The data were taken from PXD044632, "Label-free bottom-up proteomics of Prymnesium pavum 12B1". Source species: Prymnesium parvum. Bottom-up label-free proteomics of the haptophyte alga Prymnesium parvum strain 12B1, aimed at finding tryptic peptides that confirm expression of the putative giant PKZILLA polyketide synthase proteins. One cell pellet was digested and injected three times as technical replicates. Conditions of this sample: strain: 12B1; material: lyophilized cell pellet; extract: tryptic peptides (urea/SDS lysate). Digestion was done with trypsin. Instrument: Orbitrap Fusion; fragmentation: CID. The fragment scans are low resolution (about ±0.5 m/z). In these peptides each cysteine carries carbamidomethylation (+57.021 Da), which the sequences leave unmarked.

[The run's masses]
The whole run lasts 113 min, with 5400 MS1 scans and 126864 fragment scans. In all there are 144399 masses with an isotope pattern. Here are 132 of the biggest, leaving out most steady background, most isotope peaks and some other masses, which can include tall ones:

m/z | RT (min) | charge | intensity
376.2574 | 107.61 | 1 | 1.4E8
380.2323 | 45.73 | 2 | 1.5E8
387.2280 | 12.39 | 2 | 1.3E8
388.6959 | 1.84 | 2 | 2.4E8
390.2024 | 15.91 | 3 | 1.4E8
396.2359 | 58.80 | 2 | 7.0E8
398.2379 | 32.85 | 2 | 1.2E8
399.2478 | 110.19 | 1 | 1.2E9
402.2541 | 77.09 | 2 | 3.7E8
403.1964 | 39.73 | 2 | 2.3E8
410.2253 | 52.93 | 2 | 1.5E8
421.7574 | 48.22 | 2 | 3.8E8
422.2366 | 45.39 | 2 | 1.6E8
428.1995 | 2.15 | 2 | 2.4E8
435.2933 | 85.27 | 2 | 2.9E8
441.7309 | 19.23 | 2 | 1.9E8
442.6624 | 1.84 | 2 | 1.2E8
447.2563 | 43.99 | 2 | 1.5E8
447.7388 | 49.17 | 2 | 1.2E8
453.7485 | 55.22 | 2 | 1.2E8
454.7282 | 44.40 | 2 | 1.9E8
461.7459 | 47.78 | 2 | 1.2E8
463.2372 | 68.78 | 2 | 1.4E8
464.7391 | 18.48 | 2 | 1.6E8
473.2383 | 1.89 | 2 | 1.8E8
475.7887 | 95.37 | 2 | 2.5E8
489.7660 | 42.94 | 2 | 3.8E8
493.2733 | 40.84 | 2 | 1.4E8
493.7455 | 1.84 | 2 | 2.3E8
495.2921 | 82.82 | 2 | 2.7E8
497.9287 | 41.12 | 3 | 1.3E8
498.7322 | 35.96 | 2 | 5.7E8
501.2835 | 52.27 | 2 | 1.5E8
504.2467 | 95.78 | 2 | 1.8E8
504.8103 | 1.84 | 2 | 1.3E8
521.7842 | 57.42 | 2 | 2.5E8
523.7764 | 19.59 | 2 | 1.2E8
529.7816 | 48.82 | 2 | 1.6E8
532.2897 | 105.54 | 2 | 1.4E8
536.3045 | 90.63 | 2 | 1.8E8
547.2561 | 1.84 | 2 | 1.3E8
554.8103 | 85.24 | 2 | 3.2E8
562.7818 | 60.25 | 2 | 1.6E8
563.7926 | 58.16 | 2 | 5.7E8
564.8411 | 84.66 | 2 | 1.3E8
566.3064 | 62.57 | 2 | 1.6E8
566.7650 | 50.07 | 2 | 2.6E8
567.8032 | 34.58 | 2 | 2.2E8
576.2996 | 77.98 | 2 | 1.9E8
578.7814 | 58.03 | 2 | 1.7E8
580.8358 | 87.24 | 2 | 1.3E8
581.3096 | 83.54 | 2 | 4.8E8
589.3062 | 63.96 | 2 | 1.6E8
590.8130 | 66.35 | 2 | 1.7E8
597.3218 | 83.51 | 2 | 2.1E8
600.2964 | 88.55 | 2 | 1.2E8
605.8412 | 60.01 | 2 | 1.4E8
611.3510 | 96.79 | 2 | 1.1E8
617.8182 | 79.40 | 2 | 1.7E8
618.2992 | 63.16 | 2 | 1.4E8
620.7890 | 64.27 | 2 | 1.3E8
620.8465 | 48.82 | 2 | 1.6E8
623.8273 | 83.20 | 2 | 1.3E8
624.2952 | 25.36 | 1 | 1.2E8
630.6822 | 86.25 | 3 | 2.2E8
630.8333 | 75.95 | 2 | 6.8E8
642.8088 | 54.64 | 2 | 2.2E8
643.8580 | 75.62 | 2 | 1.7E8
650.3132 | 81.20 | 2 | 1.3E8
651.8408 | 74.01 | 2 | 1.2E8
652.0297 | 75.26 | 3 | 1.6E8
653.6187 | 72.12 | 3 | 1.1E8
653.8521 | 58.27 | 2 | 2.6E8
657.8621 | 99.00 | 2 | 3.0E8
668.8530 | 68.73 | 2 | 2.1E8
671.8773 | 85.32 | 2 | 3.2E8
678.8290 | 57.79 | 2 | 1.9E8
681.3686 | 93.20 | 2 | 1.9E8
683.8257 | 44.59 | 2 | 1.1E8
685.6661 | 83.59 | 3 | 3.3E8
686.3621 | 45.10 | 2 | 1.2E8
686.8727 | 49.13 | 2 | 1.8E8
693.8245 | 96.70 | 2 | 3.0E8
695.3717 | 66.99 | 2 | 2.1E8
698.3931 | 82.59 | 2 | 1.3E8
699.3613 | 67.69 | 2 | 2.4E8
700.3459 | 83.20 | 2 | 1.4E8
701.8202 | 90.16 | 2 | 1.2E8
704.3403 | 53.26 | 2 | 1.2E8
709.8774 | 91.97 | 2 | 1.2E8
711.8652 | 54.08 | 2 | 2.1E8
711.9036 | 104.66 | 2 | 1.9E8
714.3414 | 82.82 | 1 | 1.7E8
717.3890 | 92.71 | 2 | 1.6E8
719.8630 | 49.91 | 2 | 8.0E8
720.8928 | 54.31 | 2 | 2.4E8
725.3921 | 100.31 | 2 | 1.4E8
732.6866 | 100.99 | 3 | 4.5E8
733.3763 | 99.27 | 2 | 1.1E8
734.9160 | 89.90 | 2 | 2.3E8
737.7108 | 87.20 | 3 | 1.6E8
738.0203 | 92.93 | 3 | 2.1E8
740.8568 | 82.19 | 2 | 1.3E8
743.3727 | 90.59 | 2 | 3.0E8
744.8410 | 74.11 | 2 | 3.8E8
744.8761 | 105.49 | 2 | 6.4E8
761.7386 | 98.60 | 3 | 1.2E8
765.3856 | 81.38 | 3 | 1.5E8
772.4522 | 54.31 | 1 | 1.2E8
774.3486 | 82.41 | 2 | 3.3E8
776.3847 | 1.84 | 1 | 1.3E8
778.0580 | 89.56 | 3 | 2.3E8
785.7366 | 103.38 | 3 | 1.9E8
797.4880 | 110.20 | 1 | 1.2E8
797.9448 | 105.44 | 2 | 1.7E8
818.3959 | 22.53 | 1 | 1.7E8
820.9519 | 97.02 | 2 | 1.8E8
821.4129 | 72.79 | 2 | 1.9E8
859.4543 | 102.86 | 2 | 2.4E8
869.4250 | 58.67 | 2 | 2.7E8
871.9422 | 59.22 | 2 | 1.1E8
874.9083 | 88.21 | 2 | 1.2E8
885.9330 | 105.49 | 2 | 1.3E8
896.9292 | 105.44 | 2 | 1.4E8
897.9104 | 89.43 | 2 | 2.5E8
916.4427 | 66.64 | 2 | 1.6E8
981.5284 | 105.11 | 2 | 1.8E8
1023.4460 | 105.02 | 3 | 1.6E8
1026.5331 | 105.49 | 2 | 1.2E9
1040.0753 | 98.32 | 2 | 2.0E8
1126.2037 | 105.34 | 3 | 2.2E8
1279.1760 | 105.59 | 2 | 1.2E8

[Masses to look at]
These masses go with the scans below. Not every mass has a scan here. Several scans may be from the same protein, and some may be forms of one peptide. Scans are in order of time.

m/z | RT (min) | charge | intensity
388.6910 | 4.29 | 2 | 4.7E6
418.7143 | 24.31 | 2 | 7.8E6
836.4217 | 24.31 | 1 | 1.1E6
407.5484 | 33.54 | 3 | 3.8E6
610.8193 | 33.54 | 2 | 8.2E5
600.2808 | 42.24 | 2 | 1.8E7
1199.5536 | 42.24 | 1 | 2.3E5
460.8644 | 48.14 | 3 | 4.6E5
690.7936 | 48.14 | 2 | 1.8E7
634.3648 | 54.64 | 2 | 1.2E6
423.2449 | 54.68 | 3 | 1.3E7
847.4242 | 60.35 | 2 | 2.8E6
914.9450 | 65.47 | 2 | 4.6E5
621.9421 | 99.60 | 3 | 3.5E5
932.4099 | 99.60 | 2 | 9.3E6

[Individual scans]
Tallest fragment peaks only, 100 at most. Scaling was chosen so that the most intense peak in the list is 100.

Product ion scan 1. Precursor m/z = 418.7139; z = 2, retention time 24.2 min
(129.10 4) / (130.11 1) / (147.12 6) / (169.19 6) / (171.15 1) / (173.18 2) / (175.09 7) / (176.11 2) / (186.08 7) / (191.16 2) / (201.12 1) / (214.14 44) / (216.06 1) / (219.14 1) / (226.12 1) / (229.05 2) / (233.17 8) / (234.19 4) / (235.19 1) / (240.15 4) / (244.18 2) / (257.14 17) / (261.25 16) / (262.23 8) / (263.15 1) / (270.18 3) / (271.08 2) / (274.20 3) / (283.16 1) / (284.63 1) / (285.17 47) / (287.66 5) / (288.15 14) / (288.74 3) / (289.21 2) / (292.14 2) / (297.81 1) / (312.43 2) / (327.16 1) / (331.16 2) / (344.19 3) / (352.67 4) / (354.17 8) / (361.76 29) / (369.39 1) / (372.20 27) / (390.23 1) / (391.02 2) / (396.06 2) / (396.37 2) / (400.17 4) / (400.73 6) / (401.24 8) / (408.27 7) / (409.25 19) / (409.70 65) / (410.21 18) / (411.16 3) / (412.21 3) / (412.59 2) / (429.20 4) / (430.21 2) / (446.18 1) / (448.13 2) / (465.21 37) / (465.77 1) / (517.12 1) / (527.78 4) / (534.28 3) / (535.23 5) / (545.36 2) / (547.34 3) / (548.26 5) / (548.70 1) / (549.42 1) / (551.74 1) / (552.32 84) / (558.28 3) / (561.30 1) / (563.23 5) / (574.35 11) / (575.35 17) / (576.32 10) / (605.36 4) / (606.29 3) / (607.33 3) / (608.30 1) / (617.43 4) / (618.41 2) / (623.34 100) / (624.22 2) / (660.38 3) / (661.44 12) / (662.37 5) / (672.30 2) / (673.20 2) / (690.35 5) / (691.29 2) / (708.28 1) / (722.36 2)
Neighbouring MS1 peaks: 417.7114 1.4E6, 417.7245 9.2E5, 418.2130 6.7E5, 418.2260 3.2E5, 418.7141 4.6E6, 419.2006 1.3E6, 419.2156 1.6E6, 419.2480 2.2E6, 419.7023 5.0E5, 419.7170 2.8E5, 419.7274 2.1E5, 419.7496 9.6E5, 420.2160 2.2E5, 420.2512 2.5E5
Possible sequences: {"GGVASGFNK": 0.99}
Protein: HP domain-containing protein (AB1Y20_017897, A0AB34JQ23)
Annotated peaks:
| m/z | ion |
|---|---|
| 129.10 | y1-H2O |
| 147.12 | y1 |
| 186.08 | a3 |
| 214.14 | b3 |
| 257.14 | a4 |
| 261.25 | y2 |
| 285.17 | b4 |
| 354.17 | b5-H2O |
| 361.76 | y7++ |
| 372.20 | b5 |
| 401.24 | a6 |
| 408.27 | y3 |
| 409.70 | prec-H2O++ |
| 429.20 | b6 |
| 465.21 | y4 |
| 534.28 | y5-H2O |
| 535.23 | y5-NH3 |
| 552.32 | y5 |
| 558.28 | b7-H2O |
| 576.32 | b7 |
| 605.36 | y6-H2O |
| 623.34 | y6 |
| 624.22 | y6 13C |
| 672.30 | b8-H2O |
| 690.35 | b8 |
| 691.29 | b8 13C |
| 722.36 | y7 |

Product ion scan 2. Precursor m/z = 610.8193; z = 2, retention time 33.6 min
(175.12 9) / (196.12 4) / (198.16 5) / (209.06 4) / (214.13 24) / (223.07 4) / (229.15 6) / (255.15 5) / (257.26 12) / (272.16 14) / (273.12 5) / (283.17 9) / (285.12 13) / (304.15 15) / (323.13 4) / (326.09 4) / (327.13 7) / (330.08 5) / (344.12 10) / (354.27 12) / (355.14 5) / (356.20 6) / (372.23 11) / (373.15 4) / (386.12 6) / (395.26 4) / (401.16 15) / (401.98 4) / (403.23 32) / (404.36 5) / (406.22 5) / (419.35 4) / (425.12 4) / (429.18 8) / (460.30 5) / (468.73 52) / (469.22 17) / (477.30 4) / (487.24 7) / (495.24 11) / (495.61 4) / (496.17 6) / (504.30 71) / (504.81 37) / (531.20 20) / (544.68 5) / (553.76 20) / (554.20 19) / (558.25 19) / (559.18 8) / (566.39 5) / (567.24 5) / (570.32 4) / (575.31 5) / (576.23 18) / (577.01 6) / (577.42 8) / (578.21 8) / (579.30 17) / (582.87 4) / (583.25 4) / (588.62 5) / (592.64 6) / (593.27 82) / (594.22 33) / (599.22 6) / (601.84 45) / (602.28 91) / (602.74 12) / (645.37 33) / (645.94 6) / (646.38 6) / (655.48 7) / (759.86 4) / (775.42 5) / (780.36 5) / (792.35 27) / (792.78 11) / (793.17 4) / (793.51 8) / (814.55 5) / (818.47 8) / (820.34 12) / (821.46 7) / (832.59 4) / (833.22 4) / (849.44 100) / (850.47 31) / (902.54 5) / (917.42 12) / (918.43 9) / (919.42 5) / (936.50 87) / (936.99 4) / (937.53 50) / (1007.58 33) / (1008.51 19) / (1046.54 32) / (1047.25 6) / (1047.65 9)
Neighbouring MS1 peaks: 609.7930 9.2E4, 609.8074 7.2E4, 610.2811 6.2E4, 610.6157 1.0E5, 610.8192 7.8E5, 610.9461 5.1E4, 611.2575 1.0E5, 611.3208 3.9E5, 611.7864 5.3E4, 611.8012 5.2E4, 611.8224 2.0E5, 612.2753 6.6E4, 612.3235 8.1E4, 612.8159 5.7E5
Relative to scan 1, this peptide measures about 384.21 Da heavier. Shared peaks include scan 1's b3, b4, b5, b6 and b7. Shifted by that mass: that scan's y1 to 531.20 (y4 here), y2 to 645.37 (y5 here), y3 to 792.35 (y6 here), y4 to 849.44 (y7 here), y5 to 936.50 (y8 here).
Possible sequences: {"GGVASGFNKVER": 0.99}
Protein: HP domain-containing protein (AB1Y20_017897, A0AB34JQ23)
Annotated peaks:
| m/z | ion |
|---|---|
| 175.12 | y1 |
| 196.12 | b3-H2O |
| 214.13 | b3 |
| 285.12 | b4 |
| 304.15 | y2 |
| 344.12 | a5 |
| 354.27 | b5-H2O |
| 372.23 | b5 |
| 403.23 | y3 |
| 404.36 | y3 13C |
| 429.18 | b6 |
| 468.73 | y8++ |
| 504.30 | y9++ |
| 531.20 | y4 |
| 553.76 | y10++ |
| 558.25 | b7-H2O |
| 559.18 | b7-H2O 13C |
| 576.23 | b7 |
| 602.28 | prec-H2O++ |
| 645.37 | y5 |
| 775.42 | y6-NH3 |
| 792.35 | y6 |
| 818.47 | b9 |
| 849.44 | y7 |
| 850.47 | y7 13C |
| 917.42 | b10 |
| 936.50 | y8 |
| 1007.58 | y9 |
| 1008.51 | y9 13C |
| 1046.54 | b11 |

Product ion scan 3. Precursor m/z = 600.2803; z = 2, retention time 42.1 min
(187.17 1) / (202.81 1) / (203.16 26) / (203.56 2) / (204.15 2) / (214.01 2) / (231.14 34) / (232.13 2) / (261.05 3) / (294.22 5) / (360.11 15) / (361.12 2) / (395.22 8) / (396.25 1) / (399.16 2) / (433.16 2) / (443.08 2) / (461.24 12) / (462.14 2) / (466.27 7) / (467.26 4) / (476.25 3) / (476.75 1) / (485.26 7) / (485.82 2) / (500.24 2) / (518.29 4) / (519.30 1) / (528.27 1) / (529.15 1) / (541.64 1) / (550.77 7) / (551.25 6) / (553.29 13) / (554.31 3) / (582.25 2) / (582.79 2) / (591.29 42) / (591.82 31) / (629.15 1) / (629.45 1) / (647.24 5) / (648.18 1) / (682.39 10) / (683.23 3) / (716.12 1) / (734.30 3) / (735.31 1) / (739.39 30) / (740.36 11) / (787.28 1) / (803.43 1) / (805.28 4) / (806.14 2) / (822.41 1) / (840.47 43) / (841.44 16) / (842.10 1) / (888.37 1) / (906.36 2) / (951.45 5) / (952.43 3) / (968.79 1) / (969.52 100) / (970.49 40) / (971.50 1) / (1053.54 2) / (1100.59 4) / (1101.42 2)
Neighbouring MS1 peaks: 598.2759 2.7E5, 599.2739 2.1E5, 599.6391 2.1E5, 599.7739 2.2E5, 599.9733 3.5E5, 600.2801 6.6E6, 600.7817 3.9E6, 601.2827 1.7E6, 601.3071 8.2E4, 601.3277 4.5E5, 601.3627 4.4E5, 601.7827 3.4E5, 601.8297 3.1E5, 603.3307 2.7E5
Possible sequences: {"VMETGESATFK": 0.99}
Protein: HP domain-containing protein (AB1Y20_017897, A0AB34JQ23)
Annotated peaks:
| m/z | ion |
|---|---|
| 203.16 | a2 |
| 231.14 | b2 |
| 294.22 | y2 |
| 360.11 | b3 |
| 361.12 | b3 13C |
| 395.22 | y3 |
| 396.25 | y3 13C |
| 443.08 | b4-H2O |
| 461.24 | b4 |
| 462.14 | b4 13C |
| 466.27 | y4 |
| 476.25 | y9-H2O++ |
| 485.26 | y9++ |
| 500.24 | b5-H2O |
| 518.29 | b5 |
| 519.30 | b5 13C |
| 550.77 | y10++ |
| 553.29 | y5 |
| 554.31 | y5 13C |
| 591.29 | prec-H2O++ |
| 647.24 | b6 |
| 648.18 | b6 13C |
| 682.39 | y6 |
| 683.23 | y6 13C |
| 734.30 | b7 |
| 735.31 | b7 13C |
| 739.39 | y7 |
| 740.36 | y7 13C |
| 805.28 | b8 |
| 806.14 | b8 13C |
| 840.47 | y8 |
| 841.44 | y8 13C |
| 906.36 | b9 |
| 951.45 | y9-H2O |
| 969.52 | y9 |
| 970.49 | y9 13C |
| 1053.54 | b10 |
| 1100.59 | y10 |
| 1101.42 | y10 13C |

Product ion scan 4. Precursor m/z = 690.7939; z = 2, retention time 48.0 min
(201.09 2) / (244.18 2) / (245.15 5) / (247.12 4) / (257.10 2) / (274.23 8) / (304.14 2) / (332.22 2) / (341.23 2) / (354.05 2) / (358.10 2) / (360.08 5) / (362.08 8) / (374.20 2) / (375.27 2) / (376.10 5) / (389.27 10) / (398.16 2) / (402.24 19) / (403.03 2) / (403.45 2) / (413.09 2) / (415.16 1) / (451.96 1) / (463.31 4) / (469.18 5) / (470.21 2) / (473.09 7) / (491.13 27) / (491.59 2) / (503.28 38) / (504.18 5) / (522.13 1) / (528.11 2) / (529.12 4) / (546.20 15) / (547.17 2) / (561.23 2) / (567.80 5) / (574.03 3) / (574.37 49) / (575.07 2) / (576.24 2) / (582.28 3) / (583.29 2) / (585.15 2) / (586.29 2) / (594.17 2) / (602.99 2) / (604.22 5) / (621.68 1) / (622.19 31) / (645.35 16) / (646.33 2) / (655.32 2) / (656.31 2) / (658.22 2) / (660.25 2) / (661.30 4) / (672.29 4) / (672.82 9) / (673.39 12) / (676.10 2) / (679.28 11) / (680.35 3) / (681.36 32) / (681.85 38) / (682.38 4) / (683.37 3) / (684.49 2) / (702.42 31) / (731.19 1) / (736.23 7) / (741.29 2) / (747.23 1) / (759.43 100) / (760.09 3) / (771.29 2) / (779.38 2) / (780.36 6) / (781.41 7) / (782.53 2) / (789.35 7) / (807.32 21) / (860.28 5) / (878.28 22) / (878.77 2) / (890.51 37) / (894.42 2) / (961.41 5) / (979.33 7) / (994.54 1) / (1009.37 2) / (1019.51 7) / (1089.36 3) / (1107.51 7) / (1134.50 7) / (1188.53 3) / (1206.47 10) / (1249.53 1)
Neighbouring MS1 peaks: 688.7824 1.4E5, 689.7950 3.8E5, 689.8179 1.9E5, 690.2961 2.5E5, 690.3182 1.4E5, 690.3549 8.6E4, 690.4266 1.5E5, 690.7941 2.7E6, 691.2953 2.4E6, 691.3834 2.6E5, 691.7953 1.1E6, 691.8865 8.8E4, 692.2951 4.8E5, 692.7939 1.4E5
Possible sequences: {"MDDEMGGAATQVR": 0.99}
Protein: HP domain-containing protein (AB1Y20_017897, A0AB34JQ23)
Annotated peaks:
| m/z | ion |
|---|---|
| 247.12 | b2 |
| 274.23 | y2 |
| 362.08 | b3 |
| 402.24 | y3 |
| 473.09 | b4-H2O |
| 491.13 | b4 |
| 503.28 | y4 |
| 504.18 | y4 13C |
| 567.80 | y11++ |
| 574.37 | y5 |
| 604.22 | b5-H2O |
| 622.19 | b5 |
| 645.35 | y6 |
| 646.33 | y6 13C |
| 661.30 | b6-H2O |
| 679.28 | b6 |
| 680.35 | b6 13C |
| 681.85 | prec-H2O++ |
| 702.42 | y7 |
| 736.23 | b7 |
| 759.43 | y8 |
| 789.35 | b8-H2O |
| 807.32 | b8 |
| 860.28 | b9-H2O |
| 878.28 | b9 |
| 890.51 | y9 |
| 961.41 | b10-H2O |
| 979.33 | b10 |
| 1019.51 | y10 |
| 1089.36 | b11-H2O |
| 1107.51 | b11 |
| 1134.50 | y11 |
| 1188.53 | b12-H2O |
| 1206.47 | b12 |

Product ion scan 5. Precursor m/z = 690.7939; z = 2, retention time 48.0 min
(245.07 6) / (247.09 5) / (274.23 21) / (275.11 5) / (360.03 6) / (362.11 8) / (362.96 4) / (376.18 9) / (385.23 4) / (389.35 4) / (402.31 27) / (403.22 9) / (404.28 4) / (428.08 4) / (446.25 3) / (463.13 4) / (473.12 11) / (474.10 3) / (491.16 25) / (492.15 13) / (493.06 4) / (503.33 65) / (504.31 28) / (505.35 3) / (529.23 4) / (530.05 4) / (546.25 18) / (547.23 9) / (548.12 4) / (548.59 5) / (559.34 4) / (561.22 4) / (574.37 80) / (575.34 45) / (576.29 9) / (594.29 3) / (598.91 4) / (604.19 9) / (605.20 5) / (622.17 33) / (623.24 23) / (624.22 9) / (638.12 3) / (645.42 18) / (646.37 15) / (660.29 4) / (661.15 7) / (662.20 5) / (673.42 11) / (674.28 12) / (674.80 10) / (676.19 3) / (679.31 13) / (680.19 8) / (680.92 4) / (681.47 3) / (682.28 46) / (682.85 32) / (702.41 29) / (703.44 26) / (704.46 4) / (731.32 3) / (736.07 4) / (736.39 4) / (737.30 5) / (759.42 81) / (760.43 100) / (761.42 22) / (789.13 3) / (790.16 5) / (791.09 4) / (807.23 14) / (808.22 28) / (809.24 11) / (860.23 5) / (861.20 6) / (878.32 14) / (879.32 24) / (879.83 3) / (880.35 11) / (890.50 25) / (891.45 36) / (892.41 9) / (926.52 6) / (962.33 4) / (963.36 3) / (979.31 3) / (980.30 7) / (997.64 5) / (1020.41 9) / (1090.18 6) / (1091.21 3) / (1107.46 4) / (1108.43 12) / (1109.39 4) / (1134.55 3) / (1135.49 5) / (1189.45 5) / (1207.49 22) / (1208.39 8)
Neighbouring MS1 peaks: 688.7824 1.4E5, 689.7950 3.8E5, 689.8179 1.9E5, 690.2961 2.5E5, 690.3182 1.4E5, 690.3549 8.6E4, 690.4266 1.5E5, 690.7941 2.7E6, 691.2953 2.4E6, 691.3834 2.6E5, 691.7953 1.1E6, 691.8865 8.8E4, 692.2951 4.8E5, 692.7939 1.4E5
Same precursor as scan 4 and at about the same time. Recurring here: that scan's y3, y4, y5, y6, y7, y8, y9 and y11.
Possible sequences: {"MDDEMGGAATQVR": 0.99}
Protein: HP domain-containing protein (AB1Y20_017897, A0AB34JQ23)
Annotated peaks:
| m/z | ion |
|---|---|
| 247.09 | b2 |
| 274.23 | y2 |
| 362.11 | b3 |
| 385.23 | y3-NH3 |
| 402.31 | y3 |
| 403.22 | y3 13C |
| 463.13 | a4 |
| 473.12 | b4-H2O |
| 474.10 | b4-H2O 13C |
| 491.16 | b4 |
| 503.33 | y4 |
| 504.31 | y4 13C |
| 574.37 | y5 |
| 594.29 | a5 |
| 604.19 | b5-H2O |
| 622.17 | b5 |
| 645.42 | y6 |
| 661.15 | b6-H2O |
| 679.31 | b6 |
| 680.19 | b6 13C |
| 682.28 | prec-H2O++ |
| 702.41 | y7 |
| 736.39 | b7 |
| 759.42 | y8 |
| 807.23 | b8 |
| 878.32 | b9 |
| 890.50 | y9 |
| 979.31 | b10 |
| 1107.46 | b11 |
| 1134.55 | y11 |
| 1189.45 | b12-NH3 |

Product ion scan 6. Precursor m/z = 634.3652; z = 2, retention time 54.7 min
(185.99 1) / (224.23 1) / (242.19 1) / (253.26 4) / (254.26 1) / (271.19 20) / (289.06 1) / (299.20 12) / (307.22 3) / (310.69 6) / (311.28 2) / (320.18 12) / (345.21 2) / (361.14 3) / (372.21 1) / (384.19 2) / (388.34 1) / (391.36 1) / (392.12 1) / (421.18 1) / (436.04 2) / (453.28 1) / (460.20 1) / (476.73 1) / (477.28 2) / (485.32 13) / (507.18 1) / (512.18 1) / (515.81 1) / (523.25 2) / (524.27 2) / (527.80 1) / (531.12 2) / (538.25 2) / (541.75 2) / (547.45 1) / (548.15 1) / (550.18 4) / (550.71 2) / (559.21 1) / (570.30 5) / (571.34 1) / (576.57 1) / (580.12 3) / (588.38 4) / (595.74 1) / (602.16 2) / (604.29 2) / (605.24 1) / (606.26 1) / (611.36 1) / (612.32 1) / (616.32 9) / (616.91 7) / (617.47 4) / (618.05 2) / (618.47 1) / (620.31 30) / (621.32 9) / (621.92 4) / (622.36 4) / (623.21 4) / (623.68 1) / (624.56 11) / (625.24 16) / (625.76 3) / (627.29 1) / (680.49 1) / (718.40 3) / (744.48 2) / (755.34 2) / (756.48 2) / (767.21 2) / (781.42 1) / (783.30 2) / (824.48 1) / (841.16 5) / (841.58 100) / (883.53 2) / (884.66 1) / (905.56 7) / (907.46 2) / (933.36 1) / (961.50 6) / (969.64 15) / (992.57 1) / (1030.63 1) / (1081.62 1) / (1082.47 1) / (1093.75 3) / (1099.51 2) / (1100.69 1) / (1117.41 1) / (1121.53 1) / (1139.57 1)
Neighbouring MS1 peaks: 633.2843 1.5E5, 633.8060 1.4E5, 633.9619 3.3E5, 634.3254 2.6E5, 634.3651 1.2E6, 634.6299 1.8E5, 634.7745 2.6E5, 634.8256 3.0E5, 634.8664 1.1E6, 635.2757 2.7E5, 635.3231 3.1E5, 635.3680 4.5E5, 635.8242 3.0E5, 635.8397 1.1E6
Possible sequences: {"GAGIKPGVQVWR": 0.99}
Protein: HP domain-containing protein (AB1Y20_017897, A0AB34JQ23)
Annotated peaks:
| m/z | ion |
|---|---|
| 271.19 | a4 |
| 299.20 | b4 |
| 361.14 | y2 |
| 485.32 | y8++ |
| 588.38 | y4 |
| 625.24 | prec-H2O++ |
| 744.48 | y6 |
| 841.58 | y7 |
| 969.64 | y8 |
| 1093.75 | b11 |

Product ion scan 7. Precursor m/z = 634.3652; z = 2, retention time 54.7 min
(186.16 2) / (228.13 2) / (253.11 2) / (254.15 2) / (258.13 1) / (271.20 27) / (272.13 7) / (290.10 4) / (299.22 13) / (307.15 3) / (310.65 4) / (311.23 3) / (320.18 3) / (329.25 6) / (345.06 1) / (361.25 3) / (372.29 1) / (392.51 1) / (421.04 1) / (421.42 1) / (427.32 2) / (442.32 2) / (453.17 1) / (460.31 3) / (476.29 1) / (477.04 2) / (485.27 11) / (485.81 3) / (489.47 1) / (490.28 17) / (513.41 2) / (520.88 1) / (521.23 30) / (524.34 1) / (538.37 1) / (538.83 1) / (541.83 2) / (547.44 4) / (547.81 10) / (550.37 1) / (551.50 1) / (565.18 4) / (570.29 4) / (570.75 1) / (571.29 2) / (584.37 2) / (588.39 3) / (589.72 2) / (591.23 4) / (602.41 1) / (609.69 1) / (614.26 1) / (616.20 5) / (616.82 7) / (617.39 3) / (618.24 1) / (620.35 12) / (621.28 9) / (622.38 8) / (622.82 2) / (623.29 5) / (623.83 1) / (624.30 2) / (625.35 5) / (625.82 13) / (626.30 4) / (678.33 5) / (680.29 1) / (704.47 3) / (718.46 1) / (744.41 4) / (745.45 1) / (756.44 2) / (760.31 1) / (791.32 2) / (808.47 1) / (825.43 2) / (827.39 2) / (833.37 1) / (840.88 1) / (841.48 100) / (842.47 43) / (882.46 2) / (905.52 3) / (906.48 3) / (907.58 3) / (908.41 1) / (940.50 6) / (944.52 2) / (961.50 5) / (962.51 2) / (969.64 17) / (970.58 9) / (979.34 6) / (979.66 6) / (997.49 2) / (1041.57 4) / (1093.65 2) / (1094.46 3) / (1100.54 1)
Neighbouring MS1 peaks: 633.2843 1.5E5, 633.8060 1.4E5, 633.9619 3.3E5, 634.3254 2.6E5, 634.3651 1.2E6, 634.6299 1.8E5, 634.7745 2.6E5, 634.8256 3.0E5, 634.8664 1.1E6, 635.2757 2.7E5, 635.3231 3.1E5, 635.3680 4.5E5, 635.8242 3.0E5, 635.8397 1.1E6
The same precursor as scan 6 and at about the same time. The peaks in common include scan 6's b4, b11, y2, y4, y6, y7, y8 and y8++.
Possible sequences: {"GAGIKPGVQVWR": 0.99}
Protein: HP domain-containing protein (AB1Y20_017897, A0AB34JQ23)
Annotated peaks:
| m/z | ion |
|---|---|
| 186.16 | b3 |
| 271.20 | a4 |
| 299.22 | b4 |
| 361.25 | y2 |
| 460.31 | y3 |
| 485.27 | y8++ |
| 541.83 | y9++ |
| 547.81 | b11++ |
| 588.39 | y4 |
| 744.41 | y6 |
| 745.45 | y6 13C |
| 841.48 | y7 |
| 842.47 | y7 13C |
| 969.64 | y8 |
| 970.58 | y8 13C |
| 1093.65 | b11 |

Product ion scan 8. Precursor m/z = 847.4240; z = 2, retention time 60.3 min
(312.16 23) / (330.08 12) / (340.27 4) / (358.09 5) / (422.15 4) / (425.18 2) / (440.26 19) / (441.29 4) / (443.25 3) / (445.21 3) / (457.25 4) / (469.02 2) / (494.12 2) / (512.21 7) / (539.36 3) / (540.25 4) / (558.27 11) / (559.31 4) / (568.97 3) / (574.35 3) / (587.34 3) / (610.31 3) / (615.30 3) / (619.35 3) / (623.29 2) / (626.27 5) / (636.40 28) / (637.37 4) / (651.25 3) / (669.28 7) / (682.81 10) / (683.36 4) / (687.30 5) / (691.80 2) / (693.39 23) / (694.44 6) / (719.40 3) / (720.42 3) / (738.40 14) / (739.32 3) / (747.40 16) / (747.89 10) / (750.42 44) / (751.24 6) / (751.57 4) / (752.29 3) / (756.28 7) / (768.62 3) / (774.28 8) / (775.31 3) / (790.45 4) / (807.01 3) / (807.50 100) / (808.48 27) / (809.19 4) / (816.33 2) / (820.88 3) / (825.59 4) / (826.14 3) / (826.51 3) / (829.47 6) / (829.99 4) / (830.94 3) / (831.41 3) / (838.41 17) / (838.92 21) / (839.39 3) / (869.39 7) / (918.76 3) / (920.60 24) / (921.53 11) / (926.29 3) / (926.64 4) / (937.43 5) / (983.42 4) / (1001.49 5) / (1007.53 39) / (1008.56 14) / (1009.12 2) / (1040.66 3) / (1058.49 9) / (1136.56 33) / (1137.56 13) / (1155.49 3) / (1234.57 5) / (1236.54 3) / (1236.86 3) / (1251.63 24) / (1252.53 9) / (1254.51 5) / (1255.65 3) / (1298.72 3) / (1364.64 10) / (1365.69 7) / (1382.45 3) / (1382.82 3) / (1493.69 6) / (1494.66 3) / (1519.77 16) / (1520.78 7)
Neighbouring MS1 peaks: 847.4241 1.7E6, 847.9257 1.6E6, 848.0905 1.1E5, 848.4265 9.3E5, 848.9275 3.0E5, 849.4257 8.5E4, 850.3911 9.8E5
Possible sequences: {"TVELDESLGGGPVQHR": 0.99}
Protein: HP domain-containing protein (AB1Y20_017897, A0AB34JQ23)
Annotated peaks:
| m/z | ion |
|---|---|
| 312.16 | y2 or b3-H2O |
| 330.08 | b3 |
| 425.18 | b4-H2O |
| 440.26 | y3 |
| 441.29 | y3 13C |
| 443.25 | b4 |
| 539.36 | y4 |
| 540.25 | b5-H2O |
| 558.27 | b5 |
| 559.31 | b5 13C |
| 619.35 | y5-NH3 |
| 626.27 | y12++ |
| 636.40 | y5 |
| 637.37 | y5 13C |
| 669.28 | b6-H2O |
| 682.81 | y13++ |
| 687.30 | b6 |
| 693.39 | y6 |
| 694.44 | y6 13C |
| 738.40 | y14-H2O++ |
| 747.40 | y14++ |
| 750.42 | y7 |
| 751.24 | y7 13C |
| 756.28 | b7-H2O |
| 774.28 | b7 |
| 775.31 | b7 13C |
| 790.45 | y8-NH3 |
| 807.50 | y8 |
| 808.48 | y8 13C |
| 838.41 | prec-H2O++ |
| 869.39 | b8-H2O |
| 920.60 | y9 |
| 921.53 | y9 13C |
| 983.42 | b10-H2O |
| 1001.49 | b10 |
| 1007.53 | y10 |
| 1008.56 | y10 13C |
| 1058.49 | b11 |
| 1136.56 | y11 |
| 1155.49 | b12 |
| 1234.57 | y12-NH3 |
| 1236.54 | b13-H2O |
| 1251.63 | y12 |
| 1252.53 | y12 13C |
| 1364.64 | y13 or b14-H2O |
| 1382.82 | b14 |
| 1493.69 | y14 |
| 1494.66 | y14 13C |
| 1519.77 | b15 |
| 1520.78 | b15 13C |

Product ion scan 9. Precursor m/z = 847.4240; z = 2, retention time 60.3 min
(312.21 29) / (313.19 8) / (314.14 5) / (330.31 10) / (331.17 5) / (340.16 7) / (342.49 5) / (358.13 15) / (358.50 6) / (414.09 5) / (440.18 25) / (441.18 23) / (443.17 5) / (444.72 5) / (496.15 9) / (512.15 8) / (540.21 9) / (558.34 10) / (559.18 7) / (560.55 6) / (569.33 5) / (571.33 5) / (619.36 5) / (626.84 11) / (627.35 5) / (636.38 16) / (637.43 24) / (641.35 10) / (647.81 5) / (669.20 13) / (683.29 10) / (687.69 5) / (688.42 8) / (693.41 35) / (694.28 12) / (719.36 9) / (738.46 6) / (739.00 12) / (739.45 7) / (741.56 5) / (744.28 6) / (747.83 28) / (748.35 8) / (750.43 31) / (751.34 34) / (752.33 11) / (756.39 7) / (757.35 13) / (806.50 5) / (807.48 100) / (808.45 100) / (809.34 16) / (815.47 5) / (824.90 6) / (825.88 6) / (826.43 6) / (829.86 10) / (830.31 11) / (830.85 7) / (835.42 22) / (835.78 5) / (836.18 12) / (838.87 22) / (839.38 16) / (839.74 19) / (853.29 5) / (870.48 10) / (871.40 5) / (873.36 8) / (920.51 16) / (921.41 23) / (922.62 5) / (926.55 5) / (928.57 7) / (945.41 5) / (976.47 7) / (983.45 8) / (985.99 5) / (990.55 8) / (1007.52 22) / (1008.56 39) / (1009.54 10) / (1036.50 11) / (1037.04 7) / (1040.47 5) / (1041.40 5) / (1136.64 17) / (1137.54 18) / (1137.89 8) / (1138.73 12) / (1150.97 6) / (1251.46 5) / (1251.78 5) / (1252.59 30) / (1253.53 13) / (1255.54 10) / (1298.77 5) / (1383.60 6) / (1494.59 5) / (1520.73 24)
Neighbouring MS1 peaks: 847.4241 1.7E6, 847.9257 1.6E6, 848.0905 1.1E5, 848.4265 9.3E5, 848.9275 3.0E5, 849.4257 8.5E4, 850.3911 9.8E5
The same precursor as scan 8 and at about the same time. Recurring here: that scan's y3, y5, y6, y7, y8, y9, y10 and y11.
Possible sequences: {"TVELDESLGGGPVQHR": 0.99}
Protein: HP domain-containing protein (AB1Y20_017897, A0AB34JQ23)
Annotated peaks:
| m/z | ion |
|---|---|
| 312.21 | y2 or b3-H2O |
| 330.31 | b3 |
| 440.18 | y3 |
| 443.17 | b4 |
| 540.21 | b5-H2O |
| 558.34 | b5 |
| 619.36 | y5-NH3 |
| 636.38 | y5 |
| 693.41 | y6 |
| 694.28 | y6 13C |
| 750.43 | y7 |
| 756.39 | b7-H2O |
| 757.35 | b7-NH3 |
| 807.48 | y8 |
| 920.51 | y9 |
| 926.55 | b9-H2O |
| 983.45 | b10-H2O |
| 990.55 | y10-NH3 |
| 1007.52 | y10 |
| 1040.47 | b11-H2O |
| 1136.64 | y11 |
| 1137.54 | b12-H2O |

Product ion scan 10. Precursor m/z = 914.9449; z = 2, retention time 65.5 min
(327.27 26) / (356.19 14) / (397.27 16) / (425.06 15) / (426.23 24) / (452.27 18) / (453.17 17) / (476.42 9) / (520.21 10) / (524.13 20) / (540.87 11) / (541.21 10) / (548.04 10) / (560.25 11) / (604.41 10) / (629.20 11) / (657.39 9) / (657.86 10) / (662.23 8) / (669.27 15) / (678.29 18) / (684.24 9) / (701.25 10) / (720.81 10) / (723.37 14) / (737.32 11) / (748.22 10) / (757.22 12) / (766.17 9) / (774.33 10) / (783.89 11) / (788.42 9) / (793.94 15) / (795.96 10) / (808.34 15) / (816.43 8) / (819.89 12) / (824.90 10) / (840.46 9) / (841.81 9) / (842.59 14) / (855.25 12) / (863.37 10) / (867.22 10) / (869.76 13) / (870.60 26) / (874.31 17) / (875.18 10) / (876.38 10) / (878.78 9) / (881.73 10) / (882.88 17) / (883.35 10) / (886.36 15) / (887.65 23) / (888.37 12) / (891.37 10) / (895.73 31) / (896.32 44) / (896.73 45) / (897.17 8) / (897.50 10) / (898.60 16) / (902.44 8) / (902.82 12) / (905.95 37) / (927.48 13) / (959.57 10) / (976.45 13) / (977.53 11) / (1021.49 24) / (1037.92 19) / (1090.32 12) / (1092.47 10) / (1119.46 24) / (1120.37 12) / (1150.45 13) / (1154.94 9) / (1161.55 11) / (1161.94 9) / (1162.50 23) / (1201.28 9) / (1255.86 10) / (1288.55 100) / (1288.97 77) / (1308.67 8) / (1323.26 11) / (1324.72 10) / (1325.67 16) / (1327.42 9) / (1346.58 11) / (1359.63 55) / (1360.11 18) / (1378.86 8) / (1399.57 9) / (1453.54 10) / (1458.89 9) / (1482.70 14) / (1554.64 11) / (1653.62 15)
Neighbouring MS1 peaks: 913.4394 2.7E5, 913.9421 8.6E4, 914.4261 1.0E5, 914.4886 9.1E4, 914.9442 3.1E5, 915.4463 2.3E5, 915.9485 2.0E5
Possible sequences: {"GGQGAVAPAVSDEDVELSK": 0.99}
Protein: HP domain-containing protein (AB1Y20_017897, A0AB34JQ23)
Annotated peaks:
| m/z | ion |
|---|---|
| 452.27 | b6-H2O |
| 476.42 | y4 |
| 541.21 | b7 |
| 895.73 | b11 |
| 905.95 | prec-H2O++ |
| 1021.49 | y9 |
| 1288.55 | y12 |
| 1359.63 | y13 |
| 1458.89 | y14 |
| 1482.70 | b16 |

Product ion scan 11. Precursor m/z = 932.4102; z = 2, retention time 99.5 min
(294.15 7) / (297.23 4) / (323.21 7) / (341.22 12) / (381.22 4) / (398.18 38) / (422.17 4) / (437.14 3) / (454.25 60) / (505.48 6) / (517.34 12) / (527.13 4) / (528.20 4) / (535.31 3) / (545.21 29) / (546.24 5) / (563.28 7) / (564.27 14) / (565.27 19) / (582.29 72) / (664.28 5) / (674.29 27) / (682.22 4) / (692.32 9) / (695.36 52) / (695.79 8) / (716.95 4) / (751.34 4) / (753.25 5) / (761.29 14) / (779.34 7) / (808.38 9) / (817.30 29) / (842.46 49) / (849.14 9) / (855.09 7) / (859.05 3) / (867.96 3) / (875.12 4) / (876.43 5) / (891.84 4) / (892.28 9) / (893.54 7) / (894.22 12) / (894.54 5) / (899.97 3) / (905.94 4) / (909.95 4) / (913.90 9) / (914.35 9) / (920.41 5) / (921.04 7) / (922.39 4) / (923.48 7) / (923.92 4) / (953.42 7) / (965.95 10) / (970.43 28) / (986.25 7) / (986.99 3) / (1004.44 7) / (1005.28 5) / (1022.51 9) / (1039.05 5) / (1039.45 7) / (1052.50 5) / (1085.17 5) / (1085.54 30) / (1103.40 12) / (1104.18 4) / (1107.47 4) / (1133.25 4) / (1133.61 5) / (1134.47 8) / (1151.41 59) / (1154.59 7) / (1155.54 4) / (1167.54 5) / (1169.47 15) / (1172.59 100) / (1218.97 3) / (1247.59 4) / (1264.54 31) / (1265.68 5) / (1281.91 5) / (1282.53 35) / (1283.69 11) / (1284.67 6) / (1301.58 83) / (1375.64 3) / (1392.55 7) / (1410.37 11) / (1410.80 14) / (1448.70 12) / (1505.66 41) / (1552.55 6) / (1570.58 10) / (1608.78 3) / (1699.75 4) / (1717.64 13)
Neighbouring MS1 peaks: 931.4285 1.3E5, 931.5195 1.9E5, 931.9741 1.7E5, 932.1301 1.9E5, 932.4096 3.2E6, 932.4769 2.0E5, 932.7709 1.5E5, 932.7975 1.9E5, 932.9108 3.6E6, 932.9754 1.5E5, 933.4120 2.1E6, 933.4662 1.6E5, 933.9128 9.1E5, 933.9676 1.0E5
Possible sequences: {"ETQGFESDQFLQCFK": 0.99}
Protein: HP domain-containing protein (AB1Y20_017897, A0AB34JQ23)
Annotated peaks:
| m/z | ion |
|---|---|
| 294.15 | y2 |
| 341.22 | b3-H2O |
| 398.18 | b4-H2O |
| 437.14 | y3-NH3 |
| 454.25 | y3 |
| 535.31 | a5 |
| 545.21 | b5-H2O |
| 563.28 | b5 |
| 564.27 | y4-H2O |
| 565.27 | y4-NH3 |
| 582.29 | y4 |
| 664.28 | a6 |
| 674.29 | b6-H2O |
| 692.32 | b6 |
| 695.36 | y5 |
| 751.34 | a7 |
| 761.29 | b7-H2O |
| 779.34 | b7 |
| 808.38 | y13-H2O++ |
| 817.30 | y13++ |
| 842.46 | y6 |
| 867.96 | y14++ |
| 876.43 | b8-H2O |
| 894.22 | b8 |
| 923.48 | prec-H2O++ |
| 953.42 | y7-NH3 |
| 970.43 | y7 |
| 1004.44 | b9-H2O |
| 1005.28 | b9-H2O 13C |
| 1022.51 | b9 |
| 1085.54 | y8 |
| 1151.41 | b10-H2O |
| 1154.59 | y9-H2O |
| 1169.47 | b10 |
| 1172.59 | y9 |
| 1264.54 | b11-H2O |
| 1282.53 | b11 |
| 1283.69 | b11 13C |
| 1301.58 | y10 |
| 1392.55 | b12-H2O |
| 1448.70 | y11 |
| 1505.66 | y12 |
| 1552.55 | b13-H2O |
| 1570.58 | b13 |
| 1699.75 | b14-H2O |
| 1717.64 | b14 |

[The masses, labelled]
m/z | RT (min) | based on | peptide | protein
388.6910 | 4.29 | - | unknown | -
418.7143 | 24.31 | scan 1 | GGVASGFNK | HP domain-containing protein (A0AB34JQ23)
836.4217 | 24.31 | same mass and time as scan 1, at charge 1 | GGVASGFNK | HP domain-containing protein (A0AB34JQ23)
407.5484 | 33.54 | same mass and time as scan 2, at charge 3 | GGVASGFNKVER | HP domain-containing protein (A0AB34JQ23)
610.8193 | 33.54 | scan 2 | GGVASGFNKVER | HP domain-containing protein (A0AB34JQ23)
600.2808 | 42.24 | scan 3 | VMETGESATFK | HP domain-containing protein (A0AB34JQ23)
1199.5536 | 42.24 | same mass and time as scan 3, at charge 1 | VMETGESATFK | HP domain-containing protein (A0AB34JQ23)
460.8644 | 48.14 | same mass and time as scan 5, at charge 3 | MDDEMGGAATQVR | HP domain-containing protein (A0AB34JQ23)
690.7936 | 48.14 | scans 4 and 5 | MDDEMGGAATQVR | HP domain-containing protein (A0AB34JQ23)
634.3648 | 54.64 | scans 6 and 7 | GAGIKPGVQVWR | HP domain-containing protein (A0AB34JQ23)
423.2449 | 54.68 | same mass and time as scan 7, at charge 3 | GAGIKPGVQVWR | HP domain-containing protein (A0AB34JQ23)
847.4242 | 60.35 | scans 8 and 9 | TVELDESLGGGPVQHR | HP domain-containing protein (A0AB34JQ23)
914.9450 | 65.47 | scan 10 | GGQGAVAPAVSDEDVELSK | HP domain-containing protein (A0AB34JQ23)
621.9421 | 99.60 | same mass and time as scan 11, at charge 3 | ETQGFESDQFLQCFK | HP domain-containing protein (A0AB34JQ23)
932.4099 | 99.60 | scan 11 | ETQGFESDQFLQCFK | HP domain-containing protein (A0AB34JQ23)

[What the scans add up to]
- Scans 1, 2, 3, 4, 5, 6, 7, 8, 9, 10 and 11: 8 peptides of HP domain-containing protein (AB1Y20_017897, A0AB34JQ23). These scans cover residues 24-35, 96-126, 133-144, 237-255, 337-347 and 475-487 of its 837 residues.